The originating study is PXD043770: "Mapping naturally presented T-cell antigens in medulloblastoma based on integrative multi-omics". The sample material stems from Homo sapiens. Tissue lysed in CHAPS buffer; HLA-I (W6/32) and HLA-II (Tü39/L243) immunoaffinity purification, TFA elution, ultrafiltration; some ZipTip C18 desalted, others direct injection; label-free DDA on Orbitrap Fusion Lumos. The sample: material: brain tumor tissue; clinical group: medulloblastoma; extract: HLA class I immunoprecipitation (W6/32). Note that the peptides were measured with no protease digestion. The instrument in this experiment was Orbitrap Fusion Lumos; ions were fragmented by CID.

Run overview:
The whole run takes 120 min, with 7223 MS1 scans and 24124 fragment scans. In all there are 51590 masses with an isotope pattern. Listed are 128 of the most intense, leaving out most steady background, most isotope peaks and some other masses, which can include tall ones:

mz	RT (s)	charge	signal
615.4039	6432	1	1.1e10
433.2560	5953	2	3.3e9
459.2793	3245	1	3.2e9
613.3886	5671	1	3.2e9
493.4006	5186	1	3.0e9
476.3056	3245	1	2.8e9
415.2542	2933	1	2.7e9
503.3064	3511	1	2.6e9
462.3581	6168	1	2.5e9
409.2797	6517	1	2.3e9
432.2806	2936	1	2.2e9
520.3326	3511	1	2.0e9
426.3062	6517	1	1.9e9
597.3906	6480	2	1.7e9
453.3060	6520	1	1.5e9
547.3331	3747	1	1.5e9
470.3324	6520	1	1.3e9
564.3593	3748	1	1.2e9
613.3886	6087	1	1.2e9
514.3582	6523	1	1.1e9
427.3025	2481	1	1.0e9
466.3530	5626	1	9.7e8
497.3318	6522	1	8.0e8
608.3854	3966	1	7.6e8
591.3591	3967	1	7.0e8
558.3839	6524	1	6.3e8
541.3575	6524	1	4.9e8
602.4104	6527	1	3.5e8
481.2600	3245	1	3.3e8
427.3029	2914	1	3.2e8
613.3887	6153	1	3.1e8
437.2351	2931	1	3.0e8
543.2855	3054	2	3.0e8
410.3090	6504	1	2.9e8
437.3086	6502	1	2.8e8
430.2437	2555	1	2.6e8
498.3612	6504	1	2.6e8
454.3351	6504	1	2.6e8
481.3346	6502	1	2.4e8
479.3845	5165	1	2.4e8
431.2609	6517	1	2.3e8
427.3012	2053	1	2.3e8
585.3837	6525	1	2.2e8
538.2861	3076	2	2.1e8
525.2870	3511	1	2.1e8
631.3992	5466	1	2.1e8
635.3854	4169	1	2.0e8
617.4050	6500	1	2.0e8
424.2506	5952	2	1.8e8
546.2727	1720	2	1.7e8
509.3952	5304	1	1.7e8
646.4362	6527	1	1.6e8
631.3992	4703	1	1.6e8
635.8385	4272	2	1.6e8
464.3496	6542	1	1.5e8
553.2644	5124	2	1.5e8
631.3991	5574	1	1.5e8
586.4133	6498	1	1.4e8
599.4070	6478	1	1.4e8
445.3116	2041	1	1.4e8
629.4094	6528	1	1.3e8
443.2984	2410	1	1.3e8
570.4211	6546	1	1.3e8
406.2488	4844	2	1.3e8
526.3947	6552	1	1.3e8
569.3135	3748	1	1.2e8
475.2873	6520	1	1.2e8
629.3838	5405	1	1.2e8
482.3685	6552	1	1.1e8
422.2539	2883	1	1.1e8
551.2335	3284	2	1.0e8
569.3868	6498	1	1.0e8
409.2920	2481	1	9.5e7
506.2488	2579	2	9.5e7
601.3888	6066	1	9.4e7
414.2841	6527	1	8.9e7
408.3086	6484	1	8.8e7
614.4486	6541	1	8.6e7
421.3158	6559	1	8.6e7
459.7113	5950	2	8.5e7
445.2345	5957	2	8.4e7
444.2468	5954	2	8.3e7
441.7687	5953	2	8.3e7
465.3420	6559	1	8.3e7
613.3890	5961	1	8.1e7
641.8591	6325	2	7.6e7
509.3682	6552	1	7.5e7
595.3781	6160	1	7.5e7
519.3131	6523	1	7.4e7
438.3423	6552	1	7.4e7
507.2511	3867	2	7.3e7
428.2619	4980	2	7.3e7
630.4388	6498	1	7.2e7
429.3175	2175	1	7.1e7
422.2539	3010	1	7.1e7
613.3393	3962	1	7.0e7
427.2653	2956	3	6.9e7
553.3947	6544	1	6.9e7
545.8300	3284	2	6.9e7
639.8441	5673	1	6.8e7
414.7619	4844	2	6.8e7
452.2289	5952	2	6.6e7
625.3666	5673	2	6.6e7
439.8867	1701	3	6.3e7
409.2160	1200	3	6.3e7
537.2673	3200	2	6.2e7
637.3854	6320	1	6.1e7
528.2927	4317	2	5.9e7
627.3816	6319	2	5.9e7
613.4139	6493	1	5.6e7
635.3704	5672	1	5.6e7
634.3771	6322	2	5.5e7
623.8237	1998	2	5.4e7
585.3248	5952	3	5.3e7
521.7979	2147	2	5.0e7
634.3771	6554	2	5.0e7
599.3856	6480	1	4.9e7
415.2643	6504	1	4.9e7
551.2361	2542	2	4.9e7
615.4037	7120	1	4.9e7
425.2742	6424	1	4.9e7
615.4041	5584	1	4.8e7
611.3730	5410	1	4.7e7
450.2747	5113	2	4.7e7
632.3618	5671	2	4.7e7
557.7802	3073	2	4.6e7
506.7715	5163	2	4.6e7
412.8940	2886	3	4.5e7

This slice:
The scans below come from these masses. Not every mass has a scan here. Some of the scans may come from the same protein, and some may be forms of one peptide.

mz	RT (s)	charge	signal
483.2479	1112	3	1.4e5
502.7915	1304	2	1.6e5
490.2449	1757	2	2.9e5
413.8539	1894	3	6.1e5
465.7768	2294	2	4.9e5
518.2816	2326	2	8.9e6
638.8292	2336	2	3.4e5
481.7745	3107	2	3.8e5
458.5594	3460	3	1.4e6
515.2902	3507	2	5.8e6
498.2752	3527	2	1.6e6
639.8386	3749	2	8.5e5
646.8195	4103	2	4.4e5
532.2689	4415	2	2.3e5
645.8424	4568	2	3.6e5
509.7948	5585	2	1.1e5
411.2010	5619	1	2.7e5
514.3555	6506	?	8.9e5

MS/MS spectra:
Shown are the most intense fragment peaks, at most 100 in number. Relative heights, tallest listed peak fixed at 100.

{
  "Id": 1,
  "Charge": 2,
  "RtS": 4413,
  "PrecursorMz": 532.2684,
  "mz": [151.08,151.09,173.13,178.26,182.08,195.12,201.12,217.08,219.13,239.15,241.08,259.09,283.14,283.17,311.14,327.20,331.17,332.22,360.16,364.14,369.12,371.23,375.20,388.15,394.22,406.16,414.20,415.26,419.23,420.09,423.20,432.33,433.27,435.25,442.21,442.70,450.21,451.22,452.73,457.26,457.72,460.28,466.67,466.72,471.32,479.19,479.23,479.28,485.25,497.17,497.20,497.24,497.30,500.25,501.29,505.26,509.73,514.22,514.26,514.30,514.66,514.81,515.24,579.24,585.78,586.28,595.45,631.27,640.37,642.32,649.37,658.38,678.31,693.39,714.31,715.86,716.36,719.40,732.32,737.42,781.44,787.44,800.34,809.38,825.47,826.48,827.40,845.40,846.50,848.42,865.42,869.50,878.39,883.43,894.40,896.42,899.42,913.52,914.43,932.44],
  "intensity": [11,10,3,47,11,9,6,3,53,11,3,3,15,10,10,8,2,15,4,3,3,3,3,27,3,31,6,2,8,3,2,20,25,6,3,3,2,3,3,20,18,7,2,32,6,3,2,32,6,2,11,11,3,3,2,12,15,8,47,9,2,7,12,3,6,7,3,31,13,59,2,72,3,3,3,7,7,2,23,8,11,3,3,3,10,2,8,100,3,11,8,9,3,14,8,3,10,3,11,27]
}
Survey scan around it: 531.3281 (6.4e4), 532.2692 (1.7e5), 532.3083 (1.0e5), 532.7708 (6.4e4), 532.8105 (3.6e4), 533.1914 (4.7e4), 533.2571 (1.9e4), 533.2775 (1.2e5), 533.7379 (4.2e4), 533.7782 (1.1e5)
Matched peaks:
219.13 y2 +SL
332.22 y3 +L
433.27 y4 +T
658.38 y6 +PQ
259.09 b2 +EE
406.16 b3 +F
631.27 b5 +PQ
732.32 b6 +T
845.40 b7 +L
932.44 b8 +S
201.12 y2-H2O
415.26 y4-H2O
640.37 y6-H2O
787.44 y7-H2O
241.08 b2-H2O
388.15 b3-H2O
714.31 b6-H2O
827.40 b7-H2O
914.43 b8-H2O
Proposed sequence: EEFPQTLSL
Chance of being right: 0.99
Source protein: Centrosomal protein of 68 kDa (CEP68, Q76N32)

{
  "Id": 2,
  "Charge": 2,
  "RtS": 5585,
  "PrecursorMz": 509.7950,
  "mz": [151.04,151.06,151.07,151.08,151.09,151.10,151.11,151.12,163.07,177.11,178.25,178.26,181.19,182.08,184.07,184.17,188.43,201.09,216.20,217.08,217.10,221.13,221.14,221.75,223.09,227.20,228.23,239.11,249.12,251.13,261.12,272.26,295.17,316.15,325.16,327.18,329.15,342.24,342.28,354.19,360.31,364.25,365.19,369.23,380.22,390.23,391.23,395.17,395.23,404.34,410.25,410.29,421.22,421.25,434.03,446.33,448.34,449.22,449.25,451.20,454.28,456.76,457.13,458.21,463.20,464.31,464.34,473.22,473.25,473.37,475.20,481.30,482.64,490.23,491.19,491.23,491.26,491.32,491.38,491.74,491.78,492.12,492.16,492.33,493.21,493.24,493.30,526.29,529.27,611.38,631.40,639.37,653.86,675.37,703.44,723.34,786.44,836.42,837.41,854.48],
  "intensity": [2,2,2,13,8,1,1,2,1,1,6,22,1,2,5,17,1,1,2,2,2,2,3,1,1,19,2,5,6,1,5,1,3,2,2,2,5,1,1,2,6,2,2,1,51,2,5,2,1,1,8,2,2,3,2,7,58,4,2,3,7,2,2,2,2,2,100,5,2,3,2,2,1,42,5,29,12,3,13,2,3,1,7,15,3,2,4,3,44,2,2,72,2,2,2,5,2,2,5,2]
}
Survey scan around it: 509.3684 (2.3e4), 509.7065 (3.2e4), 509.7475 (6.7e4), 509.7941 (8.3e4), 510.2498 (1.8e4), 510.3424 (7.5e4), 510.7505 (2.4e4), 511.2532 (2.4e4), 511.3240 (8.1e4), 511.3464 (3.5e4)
Matched peaks:
380.22 y3 +FTL
493.30 y4 +I
703.44 y6 +PI
217.08 b2 +SE
316.15 b3 +V
526.29 b5 +PI
639.37 b6 +I
786.44 b7 +F
611.38 a6
Proposed sequence: SEVPIIFTL
Chance of being right: 0.95
Source protein: Solute carrier family 52, riboflavin transporter, member 3 (SLC52A3, Q9NQ40)

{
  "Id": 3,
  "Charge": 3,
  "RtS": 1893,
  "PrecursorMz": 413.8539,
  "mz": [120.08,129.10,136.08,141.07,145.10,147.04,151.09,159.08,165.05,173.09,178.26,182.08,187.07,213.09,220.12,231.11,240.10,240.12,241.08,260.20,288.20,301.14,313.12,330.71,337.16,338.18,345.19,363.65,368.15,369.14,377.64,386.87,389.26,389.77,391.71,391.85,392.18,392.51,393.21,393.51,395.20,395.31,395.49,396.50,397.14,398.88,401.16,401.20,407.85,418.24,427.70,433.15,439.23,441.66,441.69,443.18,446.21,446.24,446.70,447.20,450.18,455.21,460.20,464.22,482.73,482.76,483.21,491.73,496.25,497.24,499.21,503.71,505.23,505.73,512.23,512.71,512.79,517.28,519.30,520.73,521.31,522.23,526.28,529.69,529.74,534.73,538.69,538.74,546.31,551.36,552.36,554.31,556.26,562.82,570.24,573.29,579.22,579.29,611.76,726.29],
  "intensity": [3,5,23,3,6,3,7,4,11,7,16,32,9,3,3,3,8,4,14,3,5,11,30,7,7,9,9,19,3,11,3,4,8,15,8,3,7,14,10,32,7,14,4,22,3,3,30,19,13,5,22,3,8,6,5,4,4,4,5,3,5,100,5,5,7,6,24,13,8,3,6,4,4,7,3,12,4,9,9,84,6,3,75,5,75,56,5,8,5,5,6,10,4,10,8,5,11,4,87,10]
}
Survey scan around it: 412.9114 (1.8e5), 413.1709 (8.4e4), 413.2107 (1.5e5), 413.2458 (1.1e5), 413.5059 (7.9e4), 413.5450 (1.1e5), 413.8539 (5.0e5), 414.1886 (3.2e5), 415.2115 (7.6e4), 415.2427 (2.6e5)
Matched peaks:
182.08 y1 +Y
313.12 y2 +M
450.18 y3 +H
579.22 y4 +E
726.29 y5 +F
363.65 y5^2+
427.70 y6^2+ +K
491.73 y7^2+ +Q
464.22 b7^2+
529.74 b8^2+ +M
482.73 y7-H2O^2+
483.21 y7-NH3^2+
240.10 b2-H2O
241.08 b2-NH3
368.15 b3-H2O
369.14 b3-NH3
496.25 b4-H2O
497.24 b4-NH3
455.21 b7-H2O^2+
520.73 b8-H2O^2+
407.85 precursor-H2O^3+
120.08 Imm-F
136.08 Imm-Y
Proposed sequence: QEQKFEHMY
Chance of being right: 0.99
Source protein: ATP-dependent translocase ABCB1 (ABCB1, P08183)

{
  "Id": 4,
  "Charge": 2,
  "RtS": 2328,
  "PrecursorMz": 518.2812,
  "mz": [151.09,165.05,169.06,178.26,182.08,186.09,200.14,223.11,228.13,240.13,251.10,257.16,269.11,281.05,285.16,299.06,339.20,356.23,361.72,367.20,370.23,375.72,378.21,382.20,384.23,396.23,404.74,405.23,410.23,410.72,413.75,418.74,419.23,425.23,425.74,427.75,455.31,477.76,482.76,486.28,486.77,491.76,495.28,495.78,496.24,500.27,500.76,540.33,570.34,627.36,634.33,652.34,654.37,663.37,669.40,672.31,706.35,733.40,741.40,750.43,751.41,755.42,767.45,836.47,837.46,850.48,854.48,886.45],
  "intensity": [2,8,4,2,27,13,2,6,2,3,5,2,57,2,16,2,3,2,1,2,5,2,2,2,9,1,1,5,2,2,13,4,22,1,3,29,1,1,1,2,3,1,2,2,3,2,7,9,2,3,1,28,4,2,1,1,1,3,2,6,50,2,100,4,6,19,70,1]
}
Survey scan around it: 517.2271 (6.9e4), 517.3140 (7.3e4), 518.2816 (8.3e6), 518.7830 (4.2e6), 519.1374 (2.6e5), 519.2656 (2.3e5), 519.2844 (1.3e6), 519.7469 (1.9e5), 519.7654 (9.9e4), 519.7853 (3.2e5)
Matched peaks:
182.08 y1 +Y
269.11 y2 +S
382.20 y3 +I
496.24 y4 +N
652.34 y5 +R
751.41 y6 +V
850.48 y7 +V
425.74 y7^2+
482.76 y8^2+ +N
186.09 b2 +AN
285.16 b3 +V
384.23 b4 +V
540.33 b5 +R
654.37 b6 +N
767.45 b7 +I
854.48 b8 +S
427.75 b8^2+
251.10 y2-H2O
634.33 y5-H2O
733.40 y6-H2O
169.06 b2-NH3
367.20 b4-NH3
750.43 b7-NH3
375.72 b7-NH3^2+
836.47 b8-H2O
837.46 b8-NH3
418.74 b8-H2O^2+
419.23 b8-NH3^2+
257.16 a3
356.23 a4
200.14 internal-NI-CO
228.13 internal-NI
Proposed sequence: ANVVRNISY
Chance of being right: 0.99
Source protein: Proteasome subunit beta type-9 (PSMB9, P28065)

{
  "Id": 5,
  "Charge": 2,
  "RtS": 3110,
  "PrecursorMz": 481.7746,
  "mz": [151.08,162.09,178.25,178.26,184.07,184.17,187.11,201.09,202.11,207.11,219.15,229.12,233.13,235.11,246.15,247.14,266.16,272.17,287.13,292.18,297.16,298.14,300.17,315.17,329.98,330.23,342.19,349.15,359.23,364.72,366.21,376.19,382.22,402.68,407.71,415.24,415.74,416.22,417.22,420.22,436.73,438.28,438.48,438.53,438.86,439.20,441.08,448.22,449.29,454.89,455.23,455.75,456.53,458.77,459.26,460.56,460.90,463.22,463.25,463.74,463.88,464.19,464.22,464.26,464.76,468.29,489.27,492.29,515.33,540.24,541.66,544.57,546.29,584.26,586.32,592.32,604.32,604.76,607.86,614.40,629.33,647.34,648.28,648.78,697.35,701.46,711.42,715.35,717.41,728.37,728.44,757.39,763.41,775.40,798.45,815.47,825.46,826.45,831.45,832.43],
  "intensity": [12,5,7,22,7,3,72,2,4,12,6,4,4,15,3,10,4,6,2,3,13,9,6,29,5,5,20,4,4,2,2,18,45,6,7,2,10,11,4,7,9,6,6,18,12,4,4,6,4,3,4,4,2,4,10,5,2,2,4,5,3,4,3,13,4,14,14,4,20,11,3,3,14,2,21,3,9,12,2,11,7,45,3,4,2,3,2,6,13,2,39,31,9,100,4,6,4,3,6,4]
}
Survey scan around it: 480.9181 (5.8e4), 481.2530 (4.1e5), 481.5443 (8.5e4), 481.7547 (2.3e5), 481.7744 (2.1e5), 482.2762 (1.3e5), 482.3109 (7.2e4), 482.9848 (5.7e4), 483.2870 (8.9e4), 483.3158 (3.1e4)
Matched peaks:
246.15 y2 +NL
359.23 y3 +I
515.33 y4 +R
614.40 y5 +V
728.44 y6 +N
364.72 y6^2+
815.47 y7 +S
235.11 b2 +FS
349.15 b3 +N
448.22 b4 +V
604.32 b5 +R
717.41 b6 +I
831.45 b7 +N
416.22 b7^2+
229.12 y2-NH3
711.42 y6-NH3
798.45 y7-NH3
407.71 b7-NH3^2+
207.11 a2
420.22 a4
Proposed sequence: FSNVRINL
Chance of being right: 0.99
Source protein: Caveolin-1 (CAV1, Q03135)
Another precursor seems to contribute: FVELGTQPA (2+), giving y2 187.11, b2 247.14, y3 315.17, b3 376.19, b4 489.27, b5 546.29, y6 586.32, b6 647.34, b7 775.40

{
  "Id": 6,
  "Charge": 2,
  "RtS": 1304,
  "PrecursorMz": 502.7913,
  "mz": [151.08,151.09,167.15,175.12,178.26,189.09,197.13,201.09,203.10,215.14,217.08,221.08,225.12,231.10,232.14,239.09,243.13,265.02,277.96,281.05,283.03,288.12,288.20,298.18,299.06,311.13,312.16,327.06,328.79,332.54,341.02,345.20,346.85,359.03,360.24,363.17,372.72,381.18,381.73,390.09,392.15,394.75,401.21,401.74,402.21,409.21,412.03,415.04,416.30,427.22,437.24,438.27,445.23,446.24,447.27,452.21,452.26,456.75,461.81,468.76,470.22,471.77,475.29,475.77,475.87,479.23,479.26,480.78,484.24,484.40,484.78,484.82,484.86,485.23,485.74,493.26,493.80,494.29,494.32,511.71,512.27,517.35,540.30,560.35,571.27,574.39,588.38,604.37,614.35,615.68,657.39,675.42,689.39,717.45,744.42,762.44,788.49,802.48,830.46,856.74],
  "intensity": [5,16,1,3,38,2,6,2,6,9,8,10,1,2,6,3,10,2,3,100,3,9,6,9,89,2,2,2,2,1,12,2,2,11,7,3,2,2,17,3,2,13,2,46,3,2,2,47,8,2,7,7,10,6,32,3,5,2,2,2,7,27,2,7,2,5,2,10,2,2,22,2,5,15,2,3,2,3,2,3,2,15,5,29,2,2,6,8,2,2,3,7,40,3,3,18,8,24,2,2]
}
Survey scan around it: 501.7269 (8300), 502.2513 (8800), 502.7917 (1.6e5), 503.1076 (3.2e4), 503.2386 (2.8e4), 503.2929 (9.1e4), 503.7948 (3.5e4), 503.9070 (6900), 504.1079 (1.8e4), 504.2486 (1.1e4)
Matched peaks:
175.12 y1 +R
232.14 y2 +G
360.24 y3 +K
447.27 y4 +S
560.35 y5 +I
689.39 y6 +E
345.20 y6^2+
802.48 y7 +I
401.74 y7^2+
452.26 y8^2+ +T
203.10 b2 +TT
445.23 b4 +IE
830.46 b8
298.18 b3-H2O
427.22 b4-H2O
540.30 b5-H2O
Proposed sequence: TTIEISKGR
Chance of being right: 0.99
Source protein: Multiple PDZ domain protein (MPDZ, O75970)

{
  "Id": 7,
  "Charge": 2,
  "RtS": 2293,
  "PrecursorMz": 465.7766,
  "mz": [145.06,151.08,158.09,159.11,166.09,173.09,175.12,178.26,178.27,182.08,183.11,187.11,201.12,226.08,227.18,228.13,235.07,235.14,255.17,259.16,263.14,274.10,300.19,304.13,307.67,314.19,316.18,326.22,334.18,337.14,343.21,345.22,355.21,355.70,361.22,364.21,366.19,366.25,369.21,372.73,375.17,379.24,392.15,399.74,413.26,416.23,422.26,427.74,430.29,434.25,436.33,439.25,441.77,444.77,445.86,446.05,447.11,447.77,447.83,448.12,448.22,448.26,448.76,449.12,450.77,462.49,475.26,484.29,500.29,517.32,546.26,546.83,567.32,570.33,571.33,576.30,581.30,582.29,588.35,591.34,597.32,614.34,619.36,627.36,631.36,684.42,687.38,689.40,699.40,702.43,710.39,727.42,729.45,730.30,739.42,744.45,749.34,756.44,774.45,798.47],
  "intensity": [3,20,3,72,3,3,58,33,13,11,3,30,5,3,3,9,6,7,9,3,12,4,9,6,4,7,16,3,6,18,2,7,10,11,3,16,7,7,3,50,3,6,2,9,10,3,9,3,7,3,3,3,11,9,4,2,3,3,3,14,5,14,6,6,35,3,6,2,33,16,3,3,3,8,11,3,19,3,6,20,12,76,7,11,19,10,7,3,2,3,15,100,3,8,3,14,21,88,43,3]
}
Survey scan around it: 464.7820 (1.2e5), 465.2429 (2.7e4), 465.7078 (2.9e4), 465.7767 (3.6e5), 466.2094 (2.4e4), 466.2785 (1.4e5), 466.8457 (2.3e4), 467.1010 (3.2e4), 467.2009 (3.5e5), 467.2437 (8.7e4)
Matched peaks:
175.12 y1 +R
430.29 y3 +VR
517.32 y4 +S
259.16 y4^2+
631.36 y5 +N
316.18 y5^2+
744.45 y6 +L
372.73 y6^2+
422.26 y7^2+ +V
187.11 b2 +SV
300.19 b3 +L
756.44 b7
158.09 y1-NH3
314.19 y2-NH3
413.26 y3-NH3
500.29 y4-NH3
614.34 y5-NH3
307.67 y5-NH3^2+
727.42 y6-NH3
364.21 y6-NH3^2+
159.11 a2
228.13 internal-LN
343.21 internal-SVR
Proposed sequence: SVLNSVRR
Chance of being right: 0.95
Source protein: Cadherin-5 (CDH5, P33151)

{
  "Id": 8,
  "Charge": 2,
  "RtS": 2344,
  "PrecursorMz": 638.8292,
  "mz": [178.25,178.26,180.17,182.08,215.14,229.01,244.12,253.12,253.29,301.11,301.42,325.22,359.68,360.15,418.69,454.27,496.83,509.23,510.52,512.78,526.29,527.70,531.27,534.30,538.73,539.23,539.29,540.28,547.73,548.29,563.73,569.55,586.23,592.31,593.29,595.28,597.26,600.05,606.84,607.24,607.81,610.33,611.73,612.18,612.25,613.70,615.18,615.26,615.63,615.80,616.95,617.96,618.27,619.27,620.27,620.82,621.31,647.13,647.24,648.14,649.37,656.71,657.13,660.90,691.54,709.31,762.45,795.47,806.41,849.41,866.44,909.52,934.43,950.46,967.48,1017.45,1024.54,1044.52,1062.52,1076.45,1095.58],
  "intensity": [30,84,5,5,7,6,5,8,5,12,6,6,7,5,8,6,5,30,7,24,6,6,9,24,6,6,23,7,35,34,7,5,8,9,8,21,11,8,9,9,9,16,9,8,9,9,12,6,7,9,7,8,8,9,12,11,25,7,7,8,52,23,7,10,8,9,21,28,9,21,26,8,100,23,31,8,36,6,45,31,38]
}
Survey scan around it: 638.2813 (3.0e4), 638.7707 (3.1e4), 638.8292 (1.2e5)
Matched peaks:
182.08 y1 +Y
253.12 y2 +A
709.31 y6
934.43 y8 +PQ
1062.52 y9 +K
215.14 b2 +IT
795.47 b7
909.52 b8 +N
1024.54 b9 +D
512.78 b9^2+
1095.58 b10 +A
548.29 b10^2+
1044.52 y9-H2O
325.22 b3-H2O
539.29 b10-H2O^2+
301.11 internal-NDA
Proposed sequence: ITKPQNLNDAY
Chance of being right: 0.99
Source protein: Sorting nexin-3 (SNX3, O60493)

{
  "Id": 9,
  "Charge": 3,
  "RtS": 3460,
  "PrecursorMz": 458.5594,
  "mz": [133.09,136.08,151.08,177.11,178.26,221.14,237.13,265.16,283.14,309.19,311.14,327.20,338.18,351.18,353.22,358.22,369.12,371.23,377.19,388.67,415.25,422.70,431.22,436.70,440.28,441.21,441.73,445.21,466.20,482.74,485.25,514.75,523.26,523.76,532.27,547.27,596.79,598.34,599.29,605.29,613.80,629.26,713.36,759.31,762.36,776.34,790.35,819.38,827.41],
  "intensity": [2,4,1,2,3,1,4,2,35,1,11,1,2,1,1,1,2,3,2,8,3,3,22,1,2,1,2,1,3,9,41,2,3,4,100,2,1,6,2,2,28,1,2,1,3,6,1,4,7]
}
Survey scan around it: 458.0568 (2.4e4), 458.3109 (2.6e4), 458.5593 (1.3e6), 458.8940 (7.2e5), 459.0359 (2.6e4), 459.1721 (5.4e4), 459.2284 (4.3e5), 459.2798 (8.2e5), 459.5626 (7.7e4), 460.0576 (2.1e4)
Matched peaks:
338.18 y2 +RY
485.25 y3 +F
598.34 y4 +I
713.36 y5 +D
827.41 y6 +N
482.74 y7^2+ +H
532.27 y8^2+ +V
613.80 y9^2+ +Y
311.14 b2 +FY
547.27 b4 +VH
776.34 b6 +ND
388.67 b6^2+
445.21 b7^2+ +I
523.26 y8-H2O^2+
523.76 y8-NH3^2+
605.29 y9-NH3^2+
759.31 b6-NH3
436.70 b7-NH3^2+
283.14 a2
237.13 internal-VH
351.18 internal-VHN
466.20 internal-VHND
136.08 Imm-Y
Proposed sequence: FYVHNDIFRY
Chance of being right: 0.99
Source protein: Ras GTPase-activating protein-binding protein 1 (G3BP1, Q13283)

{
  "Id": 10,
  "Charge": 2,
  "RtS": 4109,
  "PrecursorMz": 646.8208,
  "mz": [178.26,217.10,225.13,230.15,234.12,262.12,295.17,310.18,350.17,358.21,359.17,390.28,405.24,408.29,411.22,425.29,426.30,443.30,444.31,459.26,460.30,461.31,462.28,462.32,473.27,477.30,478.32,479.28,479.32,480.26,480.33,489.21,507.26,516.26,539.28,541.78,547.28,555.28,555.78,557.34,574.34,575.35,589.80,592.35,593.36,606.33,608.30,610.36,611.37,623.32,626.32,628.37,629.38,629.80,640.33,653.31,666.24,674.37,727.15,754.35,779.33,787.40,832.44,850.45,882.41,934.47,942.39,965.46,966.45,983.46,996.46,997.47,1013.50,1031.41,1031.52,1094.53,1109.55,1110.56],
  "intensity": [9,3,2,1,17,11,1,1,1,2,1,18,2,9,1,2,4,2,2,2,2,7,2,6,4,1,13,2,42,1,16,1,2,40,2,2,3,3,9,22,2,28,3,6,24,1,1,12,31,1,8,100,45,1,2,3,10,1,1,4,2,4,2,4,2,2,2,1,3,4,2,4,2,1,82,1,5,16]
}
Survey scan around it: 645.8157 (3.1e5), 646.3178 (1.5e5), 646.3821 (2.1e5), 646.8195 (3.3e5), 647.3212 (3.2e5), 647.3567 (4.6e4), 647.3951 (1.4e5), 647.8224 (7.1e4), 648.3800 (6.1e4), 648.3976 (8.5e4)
Matched peaks:
310.18 y2 +KY
411.22 y3 +T
539.28 y4 +Q
640.33 y5 +T
787.40 y6 +F
934.47 y7 +F
1031.52 y8 +P
516.26 y8^2+
589.80 y9^2+ +F
262.12 b2 +NF
359.17 b3 +P
653.31 b5 +FF
754.35 b6 +T
882.41 b7 +Q
983.46 b8 +T
1013.50 y8-H2O
507.26 y8-H2O^2+
489.21 b4-NH3
965.46 b8-H2O
1094.53 b9-NH3
547.28 b9-H2O^2+
234.12 a2
358.21 internal-QTK
459.26 internal-TQTK
Proposed sequence: NFPFFTQTKY
Chance of being right: 0.99
Source protein: Cadherin-5 (CDH5, P33151)

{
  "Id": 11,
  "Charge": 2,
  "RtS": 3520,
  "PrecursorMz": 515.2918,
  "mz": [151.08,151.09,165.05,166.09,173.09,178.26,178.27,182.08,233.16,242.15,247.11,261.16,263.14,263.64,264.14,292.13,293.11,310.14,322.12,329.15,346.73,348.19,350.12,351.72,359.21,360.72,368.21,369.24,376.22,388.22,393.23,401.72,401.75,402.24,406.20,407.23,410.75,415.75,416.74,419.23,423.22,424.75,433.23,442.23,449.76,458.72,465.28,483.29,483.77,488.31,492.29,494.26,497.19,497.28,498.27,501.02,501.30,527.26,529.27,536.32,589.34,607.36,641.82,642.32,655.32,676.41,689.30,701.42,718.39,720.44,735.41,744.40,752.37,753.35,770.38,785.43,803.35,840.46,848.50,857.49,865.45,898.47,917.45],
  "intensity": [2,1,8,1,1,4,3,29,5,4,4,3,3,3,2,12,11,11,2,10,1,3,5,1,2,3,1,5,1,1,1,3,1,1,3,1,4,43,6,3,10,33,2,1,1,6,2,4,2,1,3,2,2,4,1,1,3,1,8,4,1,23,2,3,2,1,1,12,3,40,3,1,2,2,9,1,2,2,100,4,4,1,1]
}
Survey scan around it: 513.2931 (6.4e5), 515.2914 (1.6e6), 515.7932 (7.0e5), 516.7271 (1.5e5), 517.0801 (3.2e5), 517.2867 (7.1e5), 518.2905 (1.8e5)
Matched peaks:
182.08 y1 +Y
310.14 y2 +Q
423.22 y3 +L
494.26 y4 +A
744.40 y6 +HL
857.49 y7 +L
173.09 b2 +TA
536.32 b5 +LHL
607.36 b6 +A
720.44 b7 +L
360.72 b7^2+
848.50 b8 +Q
424.75 b8^2+
292.13 y2-H2O
293.11 y2-NH3
406.20 y3-NH3
840.46 y7-NH3
589.34 b6-H2O
351.72 b7-H2O^2+
415.75 b8-H2O^2+
242.15 internal-LQ
Proposed sequence: TALHLALQY
Chance of being right: 0.95
Source protein: Harmonin-binding protein USHBP1 (USHBP1, Q8N6Y0)

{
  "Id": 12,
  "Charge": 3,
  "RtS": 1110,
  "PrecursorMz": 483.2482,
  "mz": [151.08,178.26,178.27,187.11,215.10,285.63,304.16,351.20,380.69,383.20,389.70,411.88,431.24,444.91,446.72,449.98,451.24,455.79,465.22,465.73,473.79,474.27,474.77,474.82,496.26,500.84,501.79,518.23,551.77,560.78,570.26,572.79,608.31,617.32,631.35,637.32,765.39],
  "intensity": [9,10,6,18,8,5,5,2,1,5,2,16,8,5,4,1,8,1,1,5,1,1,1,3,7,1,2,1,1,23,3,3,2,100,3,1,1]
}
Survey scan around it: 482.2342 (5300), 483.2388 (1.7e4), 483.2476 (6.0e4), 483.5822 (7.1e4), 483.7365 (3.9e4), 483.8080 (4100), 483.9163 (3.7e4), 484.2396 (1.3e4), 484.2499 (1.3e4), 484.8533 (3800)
Matched peaks:
304.16 y2 +ER
570.26 y4 +HE
285.63 y4^2+
446.72 y7^2+ +HGK
496.26 y8^2+ +V
560.78 y9^2+ +E
617.32 y10^2+ +I
411.88 y10^3+
444.91 y11^3+ +V
215.10 b2 +DV
572.79 b10^2+
637.32 b11^2+ +E
551.77 y9-H2O^2+
608.31 y10-H2O^2+
187.11 a2
Proposed sequence: DVIEVHGKHEER
Chance of being right: 0.99
Source protein: Alpha-crystallin B chain (CRYAB, P02511)

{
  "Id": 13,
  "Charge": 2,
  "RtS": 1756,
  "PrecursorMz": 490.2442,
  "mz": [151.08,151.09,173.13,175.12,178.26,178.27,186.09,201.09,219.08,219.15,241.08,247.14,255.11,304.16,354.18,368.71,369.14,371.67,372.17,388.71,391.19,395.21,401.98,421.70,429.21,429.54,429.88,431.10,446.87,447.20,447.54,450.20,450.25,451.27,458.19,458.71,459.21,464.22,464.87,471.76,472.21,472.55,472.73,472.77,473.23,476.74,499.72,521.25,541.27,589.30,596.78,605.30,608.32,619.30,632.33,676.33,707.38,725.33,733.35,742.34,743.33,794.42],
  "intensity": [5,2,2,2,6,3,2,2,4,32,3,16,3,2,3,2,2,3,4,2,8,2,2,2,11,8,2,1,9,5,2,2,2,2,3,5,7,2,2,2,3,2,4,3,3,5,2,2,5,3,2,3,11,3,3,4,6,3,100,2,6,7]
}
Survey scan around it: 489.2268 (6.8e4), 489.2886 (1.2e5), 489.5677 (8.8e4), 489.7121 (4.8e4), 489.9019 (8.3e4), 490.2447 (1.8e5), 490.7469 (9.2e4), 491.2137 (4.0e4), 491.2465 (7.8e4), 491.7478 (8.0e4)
Matched peaks:
175.12 y1 +R
391.19 y3 +SE
619.30 y5 +EV
733.35 y7 +GG
247.14 b2 +FV
304.16 b3 +G
589.30 b6 +GEV
676.33 b7 +S
219.15 a2
Proposed sequence: FVGGEVSER
Chance of being right: 0.99
Source protein: Kelch-like protein 36 (KLHL36, Q8N4N3)

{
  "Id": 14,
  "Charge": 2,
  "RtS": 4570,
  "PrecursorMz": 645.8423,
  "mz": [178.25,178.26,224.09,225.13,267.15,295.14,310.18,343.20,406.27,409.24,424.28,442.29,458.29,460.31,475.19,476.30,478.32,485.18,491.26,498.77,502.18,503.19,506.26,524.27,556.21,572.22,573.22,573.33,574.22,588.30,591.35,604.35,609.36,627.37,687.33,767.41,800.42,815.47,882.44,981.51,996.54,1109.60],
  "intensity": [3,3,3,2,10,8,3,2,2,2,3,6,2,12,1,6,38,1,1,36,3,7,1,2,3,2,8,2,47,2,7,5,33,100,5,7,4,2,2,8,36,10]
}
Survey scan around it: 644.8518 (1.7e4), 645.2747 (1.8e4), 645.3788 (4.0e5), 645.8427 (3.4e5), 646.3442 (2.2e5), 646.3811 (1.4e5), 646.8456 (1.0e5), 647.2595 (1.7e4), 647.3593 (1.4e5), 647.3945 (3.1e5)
Matched peaks:
310.18 y2 +KY
409.24 y3 +V
524.27 y4 +D
687.33 y5 +Y
800.42 y6 +I
996.54 y8 +PV
498.77 y8^2+
295.14 b2 +FF
491.26 b4 +PV
604.35 b5 +I
767.41 b6 +Y
882.44 b7 +D
981.51 b8 +V
1109.60 b9 +K
506.26 y4-H2O
267.15 a2
343.20 internal-DVK
588.30 internal-PVIYD
Proposed sequence: FFPVIYDVKY
Chance of being right: 0.99
Source protein: CCR4-NOT transcription complex subunit 7 (CNOT7, Q9UIV1)

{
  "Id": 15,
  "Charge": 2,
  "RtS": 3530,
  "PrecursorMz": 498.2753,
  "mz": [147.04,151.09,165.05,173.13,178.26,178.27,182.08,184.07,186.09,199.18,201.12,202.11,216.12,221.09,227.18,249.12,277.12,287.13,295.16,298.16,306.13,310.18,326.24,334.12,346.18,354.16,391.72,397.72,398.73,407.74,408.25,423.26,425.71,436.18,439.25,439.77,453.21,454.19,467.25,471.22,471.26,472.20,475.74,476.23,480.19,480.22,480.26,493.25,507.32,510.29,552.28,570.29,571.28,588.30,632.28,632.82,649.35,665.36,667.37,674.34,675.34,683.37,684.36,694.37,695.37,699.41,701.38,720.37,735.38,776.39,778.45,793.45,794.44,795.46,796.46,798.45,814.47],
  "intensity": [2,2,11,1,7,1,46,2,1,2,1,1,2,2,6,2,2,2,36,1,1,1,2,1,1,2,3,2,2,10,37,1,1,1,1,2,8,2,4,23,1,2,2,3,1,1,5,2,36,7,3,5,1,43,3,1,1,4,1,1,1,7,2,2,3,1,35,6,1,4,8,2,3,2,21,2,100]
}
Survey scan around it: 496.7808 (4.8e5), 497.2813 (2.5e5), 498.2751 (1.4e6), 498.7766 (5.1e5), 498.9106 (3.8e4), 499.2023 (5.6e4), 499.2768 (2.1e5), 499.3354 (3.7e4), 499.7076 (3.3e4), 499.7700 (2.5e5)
Matched peaks:
182.08 y1 +Y
295.16 y2 +L
408.25 y3 +L
507.32 y4 +V
793.45 y7 +TGQ
588.30 b6
701.38 b7 +L
814.47 b8 +L
471.22 b5-H2O
472.20 b5-NH3
570.29 b6-H2O
683.37 b7-H2O
796.46 b8-H2O
199.18 internal-LL-CO
227.18 internal-LL
287.13 internal-TGQ
326.24 internal-VLL
Proposed sequence: TTTGQVLLY
Chance of being right: 0.99
Source protein: Nucleolar protein 10 (NOL10, Q9BSC4)

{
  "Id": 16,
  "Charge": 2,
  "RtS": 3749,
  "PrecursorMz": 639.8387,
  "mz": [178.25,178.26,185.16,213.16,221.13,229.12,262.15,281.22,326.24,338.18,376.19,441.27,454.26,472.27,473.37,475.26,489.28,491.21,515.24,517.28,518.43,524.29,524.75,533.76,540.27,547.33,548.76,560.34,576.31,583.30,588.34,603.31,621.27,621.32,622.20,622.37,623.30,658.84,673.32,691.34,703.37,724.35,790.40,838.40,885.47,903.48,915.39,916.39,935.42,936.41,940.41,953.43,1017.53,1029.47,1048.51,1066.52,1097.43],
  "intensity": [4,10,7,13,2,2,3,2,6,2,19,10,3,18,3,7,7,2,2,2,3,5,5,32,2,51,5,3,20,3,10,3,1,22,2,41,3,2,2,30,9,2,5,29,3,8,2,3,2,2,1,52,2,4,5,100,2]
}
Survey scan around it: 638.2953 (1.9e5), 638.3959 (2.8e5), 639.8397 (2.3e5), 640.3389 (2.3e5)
Matched peaks:
262.15 y2 +SR
376.19 y3 +N
489.28 y4 +I
576.31 y5 +S
691.34 y6 +D
838.40 y7 +F
953.43 y8 +D
1066.52 y9 +I
533.76 y9^2+
583.30 y10^2+ +V
213.16 b2 +IV
326.24 b3 +I
441.27 b4 +D
588.34 b5 +F
703.37 b6 +D
790.40 b7 +S
903.48 b8 +I
1017.53 b9 +N
673.32 y6-H2O
935.42 y8-H2O
936.41 y8-NH3
1048.51 y9-H2O
524.75 y9-H2O^2+
885.47 b8-H2O
185.16 a2
560.34 a5
229.12 internal-ID
475.26 internal-VIDF
491.21 internal-IDFD
Proposed sequence: IVIDFDSINSR
Chance of being right: 0.99
Source protein: Deoxycytidylate deaminase (DCTD, P32321)

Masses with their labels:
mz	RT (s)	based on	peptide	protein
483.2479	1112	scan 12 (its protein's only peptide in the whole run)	DVIEVHGKHEER	CRYAB (rests on one peptide)
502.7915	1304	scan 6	TTIEISKGR	MPDZ
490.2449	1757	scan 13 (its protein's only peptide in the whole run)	FVGGEVSER	KLHL36 (rests on one peptide)
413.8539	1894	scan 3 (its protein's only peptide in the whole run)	QEQKFEHMY	ABCB1 (rests on one peptide)
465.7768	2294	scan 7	SVLNSVRR	CDH5
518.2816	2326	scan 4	ANVVRNISY	PSMB9
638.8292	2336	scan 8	ITKPQNLNDAY	SNX3
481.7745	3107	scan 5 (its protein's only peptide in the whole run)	FSNVRINL	CAV1 (rests on one peptide)
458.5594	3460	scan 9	FYVHNDIFRY	G3BP1
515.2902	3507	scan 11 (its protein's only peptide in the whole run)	TALHLALQY	USHBP1 (rests on one peptide)
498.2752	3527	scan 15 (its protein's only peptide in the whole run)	TTTGQVLLY	NOL10 (rests on one peptide)
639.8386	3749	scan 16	IVIDFDSINSR	DCTD
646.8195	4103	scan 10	NFPFFTQTKY	CDH5
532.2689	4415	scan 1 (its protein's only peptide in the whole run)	EEFPQTLSL	CEP68 (rests on one peptide)
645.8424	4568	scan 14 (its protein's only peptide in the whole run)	FFPVIYDVKY	CNOT7 (rests on one peptide)
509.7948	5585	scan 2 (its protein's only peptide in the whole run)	SEVPIIFTL	SLC52A3 (rests on one peptide)
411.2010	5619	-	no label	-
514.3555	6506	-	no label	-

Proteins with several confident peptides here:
- Scans 7 and 10: 2 peptides of Cadherin-5 (CDH5, P33151). These scans cover residues 254-263 and 661-668 of its 784 residues.